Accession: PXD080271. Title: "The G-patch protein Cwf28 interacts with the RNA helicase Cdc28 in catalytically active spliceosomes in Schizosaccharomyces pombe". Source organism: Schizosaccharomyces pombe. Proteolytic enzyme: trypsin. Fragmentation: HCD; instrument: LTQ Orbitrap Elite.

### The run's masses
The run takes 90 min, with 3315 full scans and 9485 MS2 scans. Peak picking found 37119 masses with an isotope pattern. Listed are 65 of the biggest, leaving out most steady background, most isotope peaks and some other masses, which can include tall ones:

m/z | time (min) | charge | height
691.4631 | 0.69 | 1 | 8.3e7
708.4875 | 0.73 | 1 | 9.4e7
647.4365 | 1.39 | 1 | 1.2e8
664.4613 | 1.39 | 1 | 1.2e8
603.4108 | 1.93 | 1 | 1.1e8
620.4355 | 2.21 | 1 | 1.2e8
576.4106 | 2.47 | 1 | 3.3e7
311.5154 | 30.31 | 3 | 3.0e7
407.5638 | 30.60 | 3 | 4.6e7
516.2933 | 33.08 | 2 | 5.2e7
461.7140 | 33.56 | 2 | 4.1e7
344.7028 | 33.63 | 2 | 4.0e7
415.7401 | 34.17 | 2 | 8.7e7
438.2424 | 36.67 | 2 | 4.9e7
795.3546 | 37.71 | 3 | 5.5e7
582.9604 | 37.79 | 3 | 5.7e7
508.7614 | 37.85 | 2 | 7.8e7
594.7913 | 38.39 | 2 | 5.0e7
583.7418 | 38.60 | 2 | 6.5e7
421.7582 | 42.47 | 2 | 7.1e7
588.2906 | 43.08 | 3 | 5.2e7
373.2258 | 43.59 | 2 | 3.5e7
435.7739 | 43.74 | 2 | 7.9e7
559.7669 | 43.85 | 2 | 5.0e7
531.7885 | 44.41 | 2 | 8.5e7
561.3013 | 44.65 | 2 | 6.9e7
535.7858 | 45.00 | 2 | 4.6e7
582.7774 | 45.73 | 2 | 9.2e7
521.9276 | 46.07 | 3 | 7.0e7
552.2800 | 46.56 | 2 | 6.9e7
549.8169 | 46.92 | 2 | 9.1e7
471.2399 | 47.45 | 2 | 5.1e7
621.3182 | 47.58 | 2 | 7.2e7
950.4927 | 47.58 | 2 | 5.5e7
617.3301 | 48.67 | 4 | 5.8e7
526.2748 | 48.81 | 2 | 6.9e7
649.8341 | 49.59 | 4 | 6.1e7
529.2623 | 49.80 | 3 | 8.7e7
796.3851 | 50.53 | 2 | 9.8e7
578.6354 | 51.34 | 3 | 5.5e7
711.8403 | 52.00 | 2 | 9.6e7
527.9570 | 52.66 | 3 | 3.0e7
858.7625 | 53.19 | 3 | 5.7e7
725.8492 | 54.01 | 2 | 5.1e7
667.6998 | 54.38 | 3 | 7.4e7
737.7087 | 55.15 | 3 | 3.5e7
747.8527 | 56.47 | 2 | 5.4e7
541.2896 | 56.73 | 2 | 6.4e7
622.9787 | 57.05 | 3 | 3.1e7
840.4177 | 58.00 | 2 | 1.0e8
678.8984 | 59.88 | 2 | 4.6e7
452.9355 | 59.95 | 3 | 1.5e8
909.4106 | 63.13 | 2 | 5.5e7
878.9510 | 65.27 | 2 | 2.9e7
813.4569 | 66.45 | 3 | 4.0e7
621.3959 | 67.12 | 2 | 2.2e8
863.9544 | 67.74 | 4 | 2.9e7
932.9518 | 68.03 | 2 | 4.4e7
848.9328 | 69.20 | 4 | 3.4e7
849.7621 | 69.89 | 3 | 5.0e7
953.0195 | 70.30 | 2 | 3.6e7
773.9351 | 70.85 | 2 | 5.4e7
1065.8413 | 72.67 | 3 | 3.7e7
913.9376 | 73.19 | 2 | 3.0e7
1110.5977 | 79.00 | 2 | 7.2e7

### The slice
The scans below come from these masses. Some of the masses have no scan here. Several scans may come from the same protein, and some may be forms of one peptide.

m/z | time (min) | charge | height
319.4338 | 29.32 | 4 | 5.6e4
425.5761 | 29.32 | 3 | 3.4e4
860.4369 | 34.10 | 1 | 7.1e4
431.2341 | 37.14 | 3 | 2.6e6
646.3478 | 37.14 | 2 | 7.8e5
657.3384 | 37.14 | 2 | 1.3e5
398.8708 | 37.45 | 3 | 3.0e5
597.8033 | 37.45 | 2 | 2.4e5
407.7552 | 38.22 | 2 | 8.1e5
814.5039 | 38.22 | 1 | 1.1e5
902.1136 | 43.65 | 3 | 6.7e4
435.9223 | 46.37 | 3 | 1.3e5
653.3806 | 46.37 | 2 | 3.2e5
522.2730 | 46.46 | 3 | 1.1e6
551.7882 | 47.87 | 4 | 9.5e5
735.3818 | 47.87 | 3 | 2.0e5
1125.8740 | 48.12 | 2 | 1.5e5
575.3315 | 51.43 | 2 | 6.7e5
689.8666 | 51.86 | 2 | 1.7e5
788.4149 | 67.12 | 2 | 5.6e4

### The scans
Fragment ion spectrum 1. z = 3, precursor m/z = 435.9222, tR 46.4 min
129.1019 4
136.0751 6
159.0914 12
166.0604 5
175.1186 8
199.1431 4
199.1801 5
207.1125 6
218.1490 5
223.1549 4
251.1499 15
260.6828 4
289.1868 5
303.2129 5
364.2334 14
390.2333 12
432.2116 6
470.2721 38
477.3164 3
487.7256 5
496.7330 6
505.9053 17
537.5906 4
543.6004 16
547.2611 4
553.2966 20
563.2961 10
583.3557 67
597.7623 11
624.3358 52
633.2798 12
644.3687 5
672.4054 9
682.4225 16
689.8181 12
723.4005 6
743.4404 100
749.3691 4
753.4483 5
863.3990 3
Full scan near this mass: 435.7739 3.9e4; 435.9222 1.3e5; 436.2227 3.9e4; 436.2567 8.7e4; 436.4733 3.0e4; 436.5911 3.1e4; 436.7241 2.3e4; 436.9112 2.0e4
Call: RVVDLVAYTAAK (99%)
From: Glyceraldehyde-3-phosphate dehydrogenase 1 (tdh1, P78958)
Matched peaks:
* 129.10 = y_1-H2O
* 136.08 = Y immonium
* 199.14 = int. VV
* 218.15 = y_2
* 289.19 = y_3
* 390.23 = y_4
* 470.27 = b_4
* 553.30 = y_5
* 583.36 = b_5
* 624.34 = y_6
* 682.42 = b_6
* 723.40 = y_7
Likely co-fragmented peptide: IIHIASDENWMEKR (4+, m/z 436.22): y_1 175.12, y_2 303.21, b_3 364.23, b_4 477.32, y_4 563.30, y_5 749.37

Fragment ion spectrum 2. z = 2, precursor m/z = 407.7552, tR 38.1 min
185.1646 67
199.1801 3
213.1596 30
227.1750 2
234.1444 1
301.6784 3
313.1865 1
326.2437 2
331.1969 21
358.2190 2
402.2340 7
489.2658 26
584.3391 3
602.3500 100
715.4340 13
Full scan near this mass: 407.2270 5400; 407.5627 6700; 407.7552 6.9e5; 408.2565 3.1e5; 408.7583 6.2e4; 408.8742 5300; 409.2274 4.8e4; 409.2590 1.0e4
Call: VIISAPSK (99%)
From: Glyceraldehyde-3-phosphate dehydrogenase 1 (tdh1, P78958) (or a close relative)
Matched peaks:
* 185.16 = a_2
* 199.18 = int. II-CO
* 213.16 = b_2
* 227.18 = int. II
* 234.14 = y_2
* 301.68 = y_6 2+
* 313.19 = y_3-H2O
* 326.24 = b_3
* 331.20 = y_3
* 358.22 = y_7 2+
* 402.23 = y_4
* 489.27 = y_5
* 584.34 = y_6-H2O
* 602.35 = y_6
* 715.43 = y_7

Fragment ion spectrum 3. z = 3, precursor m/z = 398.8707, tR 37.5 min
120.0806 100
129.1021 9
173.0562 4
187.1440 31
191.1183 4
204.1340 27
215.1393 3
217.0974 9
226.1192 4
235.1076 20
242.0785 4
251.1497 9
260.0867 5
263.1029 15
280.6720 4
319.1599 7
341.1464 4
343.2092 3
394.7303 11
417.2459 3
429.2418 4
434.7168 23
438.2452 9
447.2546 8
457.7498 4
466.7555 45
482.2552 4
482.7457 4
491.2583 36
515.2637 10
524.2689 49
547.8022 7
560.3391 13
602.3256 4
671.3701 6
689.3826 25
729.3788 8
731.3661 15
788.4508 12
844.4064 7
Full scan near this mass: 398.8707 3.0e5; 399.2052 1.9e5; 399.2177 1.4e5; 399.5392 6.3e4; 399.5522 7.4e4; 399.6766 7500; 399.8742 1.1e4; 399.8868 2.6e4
Call: FDGSVEIKDGK (99%)
From: Glyceraldehyde-3-phosphate dehydrogenase 1 (tdh1, P78958)
Matched peaks:
* 120.08 = F immonium
* 129.10 = y_1-H2O
* 173.06 = int. DG
* 204.13 = y_2
* 235.11 = a_2
* 242.08 = int. DGS-H2O
* 260.09 = int. DGS
* 263.10 = b_2
* 280.67 = y_5 2+
* 319.16 = y_3
* 394.73 = y_7 2+
* 429.24 = y_4-H2O
* 438.25 = y_8 2+
* 447.25 = y_4
* 457.75 = y_9-H2O 2+
* 466.76 = y_9 2+
* 515.26 = y_10-H2O 2+
* 524.27 = y_10 2+
* 560.34 = y_5
* 671.37 = y_6-H2O
* 689.38 = y_6
* 788.45 = y_7

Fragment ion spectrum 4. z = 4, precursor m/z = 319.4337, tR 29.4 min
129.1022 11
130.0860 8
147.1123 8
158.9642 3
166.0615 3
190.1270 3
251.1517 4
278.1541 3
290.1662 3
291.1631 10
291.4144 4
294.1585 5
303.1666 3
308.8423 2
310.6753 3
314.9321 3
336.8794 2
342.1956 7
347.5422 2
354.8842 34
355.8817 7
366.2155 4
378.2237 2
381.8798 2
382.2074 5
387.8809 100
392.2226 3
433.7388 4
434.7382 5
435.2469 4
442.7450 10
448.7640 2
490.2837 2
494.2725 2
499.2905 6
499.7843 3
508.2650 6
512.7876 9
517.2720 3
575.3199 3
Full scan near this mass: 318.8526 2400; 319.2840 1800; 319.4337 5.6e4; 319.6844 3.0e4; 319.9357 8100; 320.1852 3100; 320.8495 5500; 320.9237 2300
Call: IHGVHRPVTMK (99%)
From: Iron-sensing transcriptional repressor (fep1, Q10134)
Matched peaks:
* 129.10 = y_1-H2O
* 130.09 = y_1-NH3
* 147.11 = y_1
* 251.15 = b_2
* 278.15 = y_2
* 290.17 = y_7 3+
* 291.16 = y_10 4+
* 291.41 = y_10 4+ isotope
* 294.16 = int. HGV
* 314.93 = p-H2O 4+
* 342.20 = y_9 3+
* 366.22 = y_6 2+
* 387.88 = y_10 3+
* 434.74 = y_7 2+
* 448.76 = b_8 2+
* 490.28 = b_9-H2O 2+
* 499.29 = b_9 2+
* 512.79 = y_9 2+
* 575.32 = y_5

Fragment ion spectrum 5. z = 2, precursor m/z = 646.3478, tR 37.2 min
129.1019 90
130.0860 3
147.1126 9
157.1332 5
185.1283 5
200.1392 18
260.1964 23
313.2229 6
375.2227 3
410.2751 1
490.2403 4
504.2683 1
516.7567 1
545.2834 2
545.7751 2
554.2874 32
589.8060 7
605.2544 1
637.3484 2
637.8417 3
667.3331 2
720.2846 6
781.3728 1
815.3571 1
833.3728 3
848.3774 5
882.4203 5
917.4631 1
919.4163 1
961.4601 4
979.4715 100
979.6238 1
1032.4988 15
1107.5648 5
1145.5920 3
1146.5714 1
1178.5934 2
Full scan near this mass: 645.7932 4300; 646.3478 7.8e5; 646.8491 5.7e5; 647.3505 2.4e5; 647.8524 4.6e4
Call: LAKPTNYEDIK (99%)
From: Glyceraldehyde-3-phosphate dehydrogenase 1 (tdh1, P78958) (or a close relative)
Matched peaks:
* 129.10 = y_1-H2O
* 130.09 = y_1-NH3
* 147.11 = y_1
* 157.13 = a_2
* 185.13 = b_2
* 200.14 = int. AK
* 260.20 = y_2
* 313.22 = b_3
* 375.22 = y_3
* 410.28 = b_4
* 490.24 = y_8 2+
* 504.27 = y_4
* 516.76 = b_9 2+
* 545.28 = y_9-H2O 2+
* 545.78 = y_9-NH3 2+
* 554.29 = y_9 2+
* 589.81 = y_10 2+
* 605.25 = int. PTNYE
* 637.35 = p-H2O 2+
* 667.33 = y_5
* 720.28 = int. PTNYED
* 781.37 = y_6
* 882.42 = y_7
* 961.46 = y_8-H2O
* 979.47 = y_8
* 1032.50 = b_9
* 1107.56 = y_9
* 1145.59 = b_10
* 1178.59 = y_10

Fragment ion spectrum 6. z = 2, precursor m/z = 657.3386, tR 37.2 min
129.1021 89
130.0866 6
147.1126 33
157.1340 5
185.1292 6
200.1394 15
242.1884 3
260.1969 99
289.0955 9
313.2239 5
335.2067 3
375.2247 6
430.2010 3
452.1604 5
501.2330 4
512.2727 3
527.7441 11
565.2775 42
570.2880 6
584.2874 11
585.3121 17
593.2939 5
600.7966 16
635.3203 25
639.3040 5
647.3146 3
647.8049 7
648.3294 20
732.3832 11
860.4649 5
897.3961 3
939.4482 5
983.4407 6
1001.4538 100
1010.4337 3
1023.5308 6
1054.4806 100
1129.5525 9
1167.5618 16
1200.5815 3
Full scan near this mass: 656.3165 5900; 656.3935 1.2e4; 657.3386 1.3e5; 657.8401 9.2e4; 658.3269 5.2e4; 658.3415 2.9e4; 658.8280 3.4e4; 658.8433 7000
Relative to scan 5, the neutral mass is about 21.98 Da heavier. Shared peaks include scan 5's b_2, b_3, y_1, y_2 and y_3. Moved by the same mass, divided by the ion's charge: that scan's b_9 to 1054.48, b_9 2+ to 527.74, b_10 to 1167.56, y_8 to 1001.45, y_8 2+ to 501.23.
Call: LAKPTNYEDIK with a sodium ion in place of a proton (+21.982 Da) (unlocalised) (90%)
From: Glyceraldehyde-3-phosphate dehydrogenase 1 (tdh1, P78958) (or a close relative)
Matched peaks:
* 129.10 = y_1-H2O
* 130.09 = y_1-NH3
* 147.11 = y_1
* 157.13 = a_2
* 185.13 = b_2
* 200.14 = int. AK
* 242.19 = y_2-H2O
* 260.20 = y_2
* 313.22 = b_3
* 375.22 = y_3
* 501.23 = y_8 2+
* 527.74 = b_9 2+
* 565.28 = y_9 2+
* 584.29 = b_10 2+
* 600.80 = y_10 2+
* 648.33 = p-H2O 2+
* 939.45 = b_8
* 983.44 = y_8-H2O
* 1001.45 = y_8
* 1054.48 = b_9
* 1129.55 = y_9
* 1167.56 = b_10
* 1200.58 = y_10

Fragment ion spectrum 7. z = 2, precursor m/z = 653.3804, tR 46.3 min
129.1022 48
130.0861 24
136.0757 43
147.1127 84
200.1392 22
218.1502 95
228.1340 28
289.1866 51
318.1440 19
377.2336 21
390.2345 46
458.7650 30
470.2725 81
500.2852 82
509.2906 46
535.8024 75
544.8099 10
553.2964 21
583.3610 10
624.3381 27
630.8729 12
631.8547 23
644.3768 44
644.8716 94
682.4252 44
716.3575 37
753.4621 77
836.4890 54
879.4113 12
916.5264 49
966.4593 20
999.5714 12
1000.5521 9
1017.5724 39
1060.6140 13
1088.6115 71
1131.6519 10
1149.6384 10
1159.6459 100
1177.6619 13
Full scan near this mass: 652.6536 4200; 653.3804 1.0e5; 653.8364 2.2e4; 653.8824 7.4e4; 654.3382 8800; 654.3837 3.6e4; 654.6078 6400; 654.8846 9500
Same neutral mass as scan 1, at another charge and at about the same time. Shared peaks include scan 1's b_4, b_5, b_6, y_2, y_3, y_4, y_5 and y_6.
Call: RVVDLVAYTAAK (99%)
From: Glyceraldehyde-3-phosphate dehydrogenase 1 (tdh1, P78958)
Matched peaks:
* 129.10 = y_1-H2O
* 130.09 = y_1-NH3
* 136.08 = Y immonium
* 147.11 = y_1
* 200.14 = y_2-H2O
* 218.15 = y_2
* 289.19 = y_3
* 377.23 = b_7 2+
* 390.23 = y_4
* 458.77 = b_8 2+
* 470.27 = b_4
* 500.29 = b_9-H2O 2+
* 509.29 = b_9 2+
* 535.80 = b_10-H2O 2+
* 544.81 = b_10 2+
* 553.30 = y_5
* 583.36 = b_5
* 624.34 = y_6
* 644.38 = p-H2O 2+
* 644.87 = p-NH3 2+
* 682.43 = b_6
* 753.46 = b_7
* 836.49 = y_8
* 916.53 = b_8
* 999.57 = b_9-H2O
* 1000.55 = b_9-NH3
* 1017.57 = b_9
* 1060.61 = a_10
* 1088.61 = b_10
* 1131.65 = y_11-H2O
* 1159.65 = b_11

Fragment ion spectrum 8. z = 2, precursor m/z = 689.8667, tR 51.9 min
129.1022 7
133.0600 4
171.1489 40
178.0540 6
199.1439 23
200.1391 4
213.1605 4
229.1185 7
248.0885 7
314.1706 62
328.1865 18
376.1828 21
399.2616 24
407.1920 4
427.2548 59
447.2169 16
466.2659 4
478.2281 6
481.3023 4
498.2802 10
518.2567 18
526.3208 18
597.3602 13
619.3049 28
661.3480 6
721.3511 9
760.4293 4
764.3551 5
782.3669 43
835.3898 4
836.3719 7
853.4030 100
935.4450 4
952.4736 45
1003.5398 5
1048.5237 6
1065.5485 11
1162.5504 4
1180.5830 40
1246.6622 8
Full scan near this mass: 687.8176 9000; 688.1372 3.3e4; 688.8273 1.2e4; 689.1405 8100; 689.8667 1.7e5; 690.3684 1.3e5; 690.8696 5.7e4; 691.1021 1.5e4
Call: VVDLVAYTAAKDN (99%)
From: Glyceraldehyde-3-phosphate dehydrogenase 1 (tdh1, P78958)
Matched peaks:
* 133.06 = y_1
* 171.15 = a_2
* 199.14 = b_2
* 200.14 = int. AK
* 213.16 = int. LV
* 229.12 = int. DL
* 248.09 = y_2
* 314.17 = b_3
* 328.19 = int. VDL
* 376.18 = y_3
* 399.26 = a_4
* 407.19 = int. AYTA
* 427.25 = b_4
* 447.22 = y_4
* 518.26 = y_5
* 526.32 = b_5
* 597.36 = b_6
* 619.30 = y_6
* 760.43 = b_7
* 764.36 = y_7-H2O
* 782.37 = y_7
* 835.39 = y_8-H2O
* 836.37 = y_8-NH3
* 853.40 = y_8
* 935.45 = y_9-NH3
* 952.47 = y_9
* 1003.54 = b_10
* 1048.52 = y_10-NH3
* 1065.55 = y_10
* 1180.58 = y_11
* 1246.66 = b_12

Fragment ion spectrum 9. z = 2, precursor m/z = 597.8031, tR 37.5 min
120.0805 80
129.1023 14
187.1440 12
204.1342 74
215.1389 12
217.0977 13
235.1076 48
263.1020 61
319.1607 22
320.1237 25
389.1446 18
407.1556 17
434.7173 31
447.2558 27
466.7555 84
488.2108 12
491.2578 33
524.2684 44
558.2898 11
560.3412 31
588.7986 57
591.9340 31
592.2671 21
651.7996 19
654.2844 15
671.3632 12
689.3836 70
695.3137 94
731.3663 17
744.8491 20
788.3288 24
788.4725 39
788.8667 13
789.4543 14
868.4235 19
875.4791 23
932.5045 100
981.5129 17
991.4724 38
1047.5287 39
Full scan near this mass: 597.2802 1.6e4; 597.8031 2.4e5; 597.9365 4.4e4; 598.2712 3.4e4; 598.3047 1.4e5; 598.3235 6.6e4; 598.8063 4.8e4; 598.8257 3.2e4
The same neutral mass as scan 3, in a different charge state and at about the same time. The peaks in common include scan 3's b_2, y_2, y_3, y_4, y_5, y_6, y_9 2+ and y_10 2+.
Call: FDGSVEIKDGK (99%)
From: Glyceraldehyde-3-phosphate dehydrogenase 1 (tdh1, P78958)
Matched peaks:
* 120.08 = F immonium
* 129.10 = y_1-H2O
* 204.13 = y_2
* 235.11 = a_2
* 263.10 = b_2
* 319.16 = y_3
* 320.12 = b_3
* 389.14 = b_4-H2O
* 407.16 = b_4
* 447.26 = y_4
* 466.76 = y_9 2+
* 488.21 = b_5-H2O
* 524.27 = y_10 2+
* 560.34 = y_5
* 588.80 = p-H2O 2+
* 689.38 = y_6
* 875.48 = y_8
* 932.50 = y_9
* 991.47 = b_9
* 1047.53 = y_10

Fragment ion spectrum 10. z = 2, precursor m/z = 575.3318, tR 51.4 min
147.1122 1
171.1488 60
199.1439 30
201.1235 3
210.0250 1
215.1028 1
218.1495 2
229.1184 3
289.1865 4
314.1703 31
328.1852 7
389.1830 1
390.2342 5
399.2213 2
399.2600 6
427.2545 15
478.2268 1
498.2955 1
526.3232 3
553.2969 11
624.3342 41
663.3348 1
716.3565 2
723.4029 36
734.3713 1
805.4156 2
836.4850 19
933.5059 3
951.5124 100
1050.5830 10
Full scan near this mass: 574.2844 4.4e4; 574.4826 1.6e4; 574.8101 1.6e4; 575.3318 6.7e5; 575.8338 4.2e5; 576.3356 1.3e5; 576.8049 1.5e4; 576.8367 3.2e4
Compared with scan 1, this peptide measures about 156.10 Da lighter. Shared peaks include that scan's y_2, y_3, y_4, y_5, y_6 and y_7. Moved by the same mass: that scan's b_4 to 314.17 (b_3 here), b_5 to 427.25 (b_4 here), b_6 to 526.32 (b_5 here).
Call: VVDLVAYTAAK (99%)
From: Glyceraldehyde-3-phosphate dehydrogenase 1 (tdh1, P78958)
Matched peaks:
* 147.11 = y_1
* 171.15 = a_2
* 199.14 = b_2
* 201.12 = y_2-NH3
* 215.10 = int. VD
* 218.15 = y_2
* 229.12 = int. DL
* 289.19 = y_3
* 314.17 = b_3
* 328.19 = int. VDL
* 390.23 = y_4
* 399.22 = int. DLVA
* 399.26 = a_4
* 427.25 = b_4
* 526.32 = b_5
* 553.30 = y_5
* 624.33 = y_6
* 723.40 = y_7
* 836.49 = y_8
* 933.51 = y_9-H2O
* 951.51 = y_9
* 1050.58 = y_10

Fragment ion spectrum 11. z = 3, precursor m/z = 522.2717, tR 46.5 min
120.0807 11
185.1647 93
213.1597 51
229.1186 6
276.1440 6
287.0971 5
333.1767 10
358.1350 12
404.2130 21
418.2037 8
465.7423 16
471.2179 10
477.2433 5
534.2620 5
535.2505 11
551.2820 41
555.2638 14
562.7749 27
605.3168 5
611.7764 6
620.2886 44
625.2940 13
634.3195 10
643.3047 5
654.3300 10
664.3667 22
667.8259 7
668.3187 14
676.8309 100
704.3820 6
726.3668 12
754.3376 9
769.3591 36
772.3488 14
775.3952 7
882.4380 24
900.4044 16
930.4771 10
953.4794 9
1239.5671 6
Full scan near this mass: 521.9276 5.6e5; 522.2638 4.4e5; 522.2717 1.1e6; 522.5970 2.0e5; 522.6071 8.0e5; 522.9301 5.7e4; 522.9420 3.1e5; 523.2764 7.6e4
Call: LVIDGNAIDVHNER (99%)
From: Glyceraldehyde-3-phosphate dehydrogenase 1 (tdh1, P78958)
Matched peaks:
* 185.16 = a_2
* 213.16 = b_2
* 229.12 = int. ID
* 287.10 = int. DGN
* 358.14 = int. DGNA
* 418.20 = y_3
* 477.24 = y_8 2+
* 534.26 = y_9 2+
* 555.26 = y_4
* 562.77 = y_10 2+
* 611.78 = y_11-NH3 2+
* 620.29 = y_11 2+
* 654.33 = y_5
* 667.83 = y_12-H2O 2+
* 668.32 = y_12-NH3 2+
* 676.83 = y_12 2+
* 726.37 = y_13 2+
* 769.36 = y_6
* 882.44 = y_7
* 953.48 = y_8
* 1239.57 = y_11
Likely co-fragmented peptide: EIRDEEQLFAGEK (3+, m/z 521.93): y_3 333.18, y_4 404.21, y_5 551.28, b_5 643.30, y_6 664.37, b_6 772.35, b_7 900.40

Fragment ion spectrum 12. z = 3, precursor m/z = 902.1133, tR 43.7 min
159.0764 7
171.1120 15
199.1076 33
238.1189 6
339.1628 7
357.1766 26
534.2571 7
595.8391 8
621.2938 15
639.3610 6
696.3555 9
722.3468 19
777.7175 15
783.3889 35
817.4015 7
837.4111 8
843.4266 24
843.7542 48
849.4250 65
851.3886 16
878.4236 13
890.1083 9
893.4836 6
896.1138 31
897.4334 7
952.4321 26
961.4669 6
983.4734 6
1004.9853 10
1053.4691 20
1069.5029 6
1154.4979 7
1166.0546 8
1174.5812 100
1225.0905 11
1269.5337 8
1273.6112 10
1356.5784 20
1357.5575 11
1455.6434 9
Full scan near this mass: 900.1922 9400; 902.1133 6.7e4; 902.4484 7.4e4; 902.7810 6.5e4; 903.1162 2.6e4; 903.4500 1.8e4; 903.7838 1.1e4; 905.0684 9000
Call: ASPTPLESKPQIVSDTTTETSNGTSR (99%)
From: Iron-sensing transcriptional repressor (fep1, Q10134)
Matched peaks:
* 159.08 = b_2
* 171.11 = int. PT-CO
* 199.11 = int. PT
* 238.12 = b_3-H2O
* 339.16 = b_4-H2O
* 357.18 = b_4
* 534.26 = y_5
* 621.29 = y_6
* 696.36 = b_7
* 722.35 = y_7
* 783.39 = b_8
* 849.43 = y_24 3+
* 851.39 = y_8
* 893.48 = b_9-H2O
* 896.11 = p-H2O 3+
* 897.43 = y_17 2+
* 952.43 = y_9
* 961.47 = y_18 2+
* 983.47 = b_19-NH3 2+
* 1004.99 = y_19 2+
* 1053.47 = y_10
* 1069.50 = y_20 2+
* 1166.05 = y_22-NH3 2+
* 1174.58 = y_22 2+
* 1225.09 = y_23 2+
* 1269.53 = y_12
* 1273.61 = y_24 2+
* 1356.58 = y_13
* 1455.64 = y_14

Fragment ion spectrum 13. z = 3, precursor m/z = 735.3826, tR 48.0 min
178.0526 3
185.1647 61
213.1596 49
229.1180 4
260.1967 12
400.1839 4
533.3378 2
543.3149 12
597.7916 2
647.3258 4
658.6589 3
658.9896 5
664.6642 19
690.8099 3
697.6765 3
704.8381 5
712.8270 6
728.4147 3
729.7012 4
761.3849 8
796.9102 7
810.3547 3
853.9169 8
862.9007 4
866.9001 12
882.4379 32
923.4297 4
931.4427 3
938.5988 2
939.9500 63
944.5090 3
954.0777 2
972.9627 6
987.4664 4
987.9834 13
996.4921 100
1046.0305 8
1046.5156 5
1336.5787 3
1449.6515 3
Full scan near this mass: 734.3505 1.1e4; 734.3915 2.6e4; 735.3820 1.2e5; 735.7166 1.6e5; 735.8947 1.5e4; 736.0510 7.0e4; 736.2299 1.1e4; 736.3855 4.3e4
Relative to scan 11, this peptide measures about 639.33 Da heavier. Shared peaks include that scan's b_2. Moved by the same mass, divided by the ion's charge: that scan's y_8 2+ to 796.91 (y_14 2+ here), y_9 2+ to 853.92 (y_15 2+ here), y_10 2+ to 882.44 (y_16 2+ here), y_11 2+ to 939.95 (y_17 2+ here), y_12 2+ to 996.49 (y_18 2+ here).
Call: LVIDGNAIDVHNERDPADIK (99%)
From: Glyceraldehyde-3-phosphate dehydrogenase 1 (tdh1, P78958)
Matched peaks:
* 185.16 = a_2
* 213.16 = b_2
* 229.12 = int. ID
* 260.20 = y_2
* 400.18 = int. IDGN
* 543.31 = y_5
* 597.79 = y_10 2+
* 647.33 = y_11 2+
* 664.66 = y_18 3+
* 704.84 = y_12 2+
* 729.70 = p-NH3 3+
* 761.38 = y_13 2+
* 796.91 = y_14 2+
* 853.92 = y_15 2+
* 882.44 = y_16 2+
* 931.44 = y_17-NH3 2+
* 939.95 = y_17 2+
* 972.96 = b_18 2+
* 987.98 = y_18-NH3 2+
* 996.49 = y_18 2+
* 1046.03 = y_19 2+

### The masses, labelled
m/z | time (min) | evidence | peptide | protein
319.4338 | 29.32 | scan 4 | IHGVHRPVTMK | fep1
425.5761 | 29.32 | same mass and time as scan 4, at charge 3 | IHGVHRPVTMK | fep1
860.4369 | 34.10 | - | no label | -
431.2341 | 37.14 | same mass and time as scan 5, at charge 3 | LAKPTNYEDIK | tdh1 (or a close relative)
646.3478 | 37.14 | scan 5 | LAKPTNYEDIK | tdh1 (or a close relative)
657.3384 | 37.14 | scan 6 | LAKPTNYEDIK and a sodium ion in place of a proton (+21.982 Da), position not fixed by the fragments | tdh1 (or a close relative)
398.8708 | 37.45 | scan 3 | FDGSVEIKDGK | tdh1
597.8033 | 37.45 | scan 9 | FDGSVEIKDGK | tdh1
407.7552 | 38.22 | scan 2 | VIISAPSK | tdh1 (or a close relative)
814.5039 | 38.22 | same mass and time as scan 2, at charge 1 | VIISAPSK | tdh1 (or a close relative)
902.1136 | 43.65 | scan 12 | ASPTPLESKPQIVSDTTTETSNGTSR | fep1
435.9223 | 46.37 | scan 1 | RVVDLVAYTAAK | tdh1
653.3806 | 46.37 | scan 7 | RVVDLVAYTAAK | tdh1
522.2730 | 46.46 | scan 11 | LVIDGNAIDVHNER | tdh1
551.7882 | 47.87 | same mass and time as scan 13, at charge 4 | LVIDGNAIDVHNERDPADIK | tdh1
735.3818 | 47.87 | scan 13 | LVIDGNAIDVHNERDPADIK | tdh1
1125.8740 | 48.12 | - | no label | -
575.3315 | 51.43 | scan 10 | VVDLVAYTAAK | tdh1
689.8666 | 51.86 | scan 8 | VVDLVAYTAAKDN | tdh1
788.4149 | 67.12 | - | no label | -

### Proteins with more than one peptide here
- Scans 1, 2, 3, 5, 6, 7, 8, 9, 10, 11 and 13: 8 peptides of Glyceraldehyde-3-phosphate dehydrogenase 1 (tdh1, P78958). These scans cover residues 56-86, 119-126, 249-259 and 323-336 of its 336 residues. 2 of the peptides could also come from a close relative.
- Scans 4 and 12: 2 peptides of Iron-sensing transcriptional repressor (fep1, Q10134). These scans cover residues 125-150 and 202-212 of its 564 residues.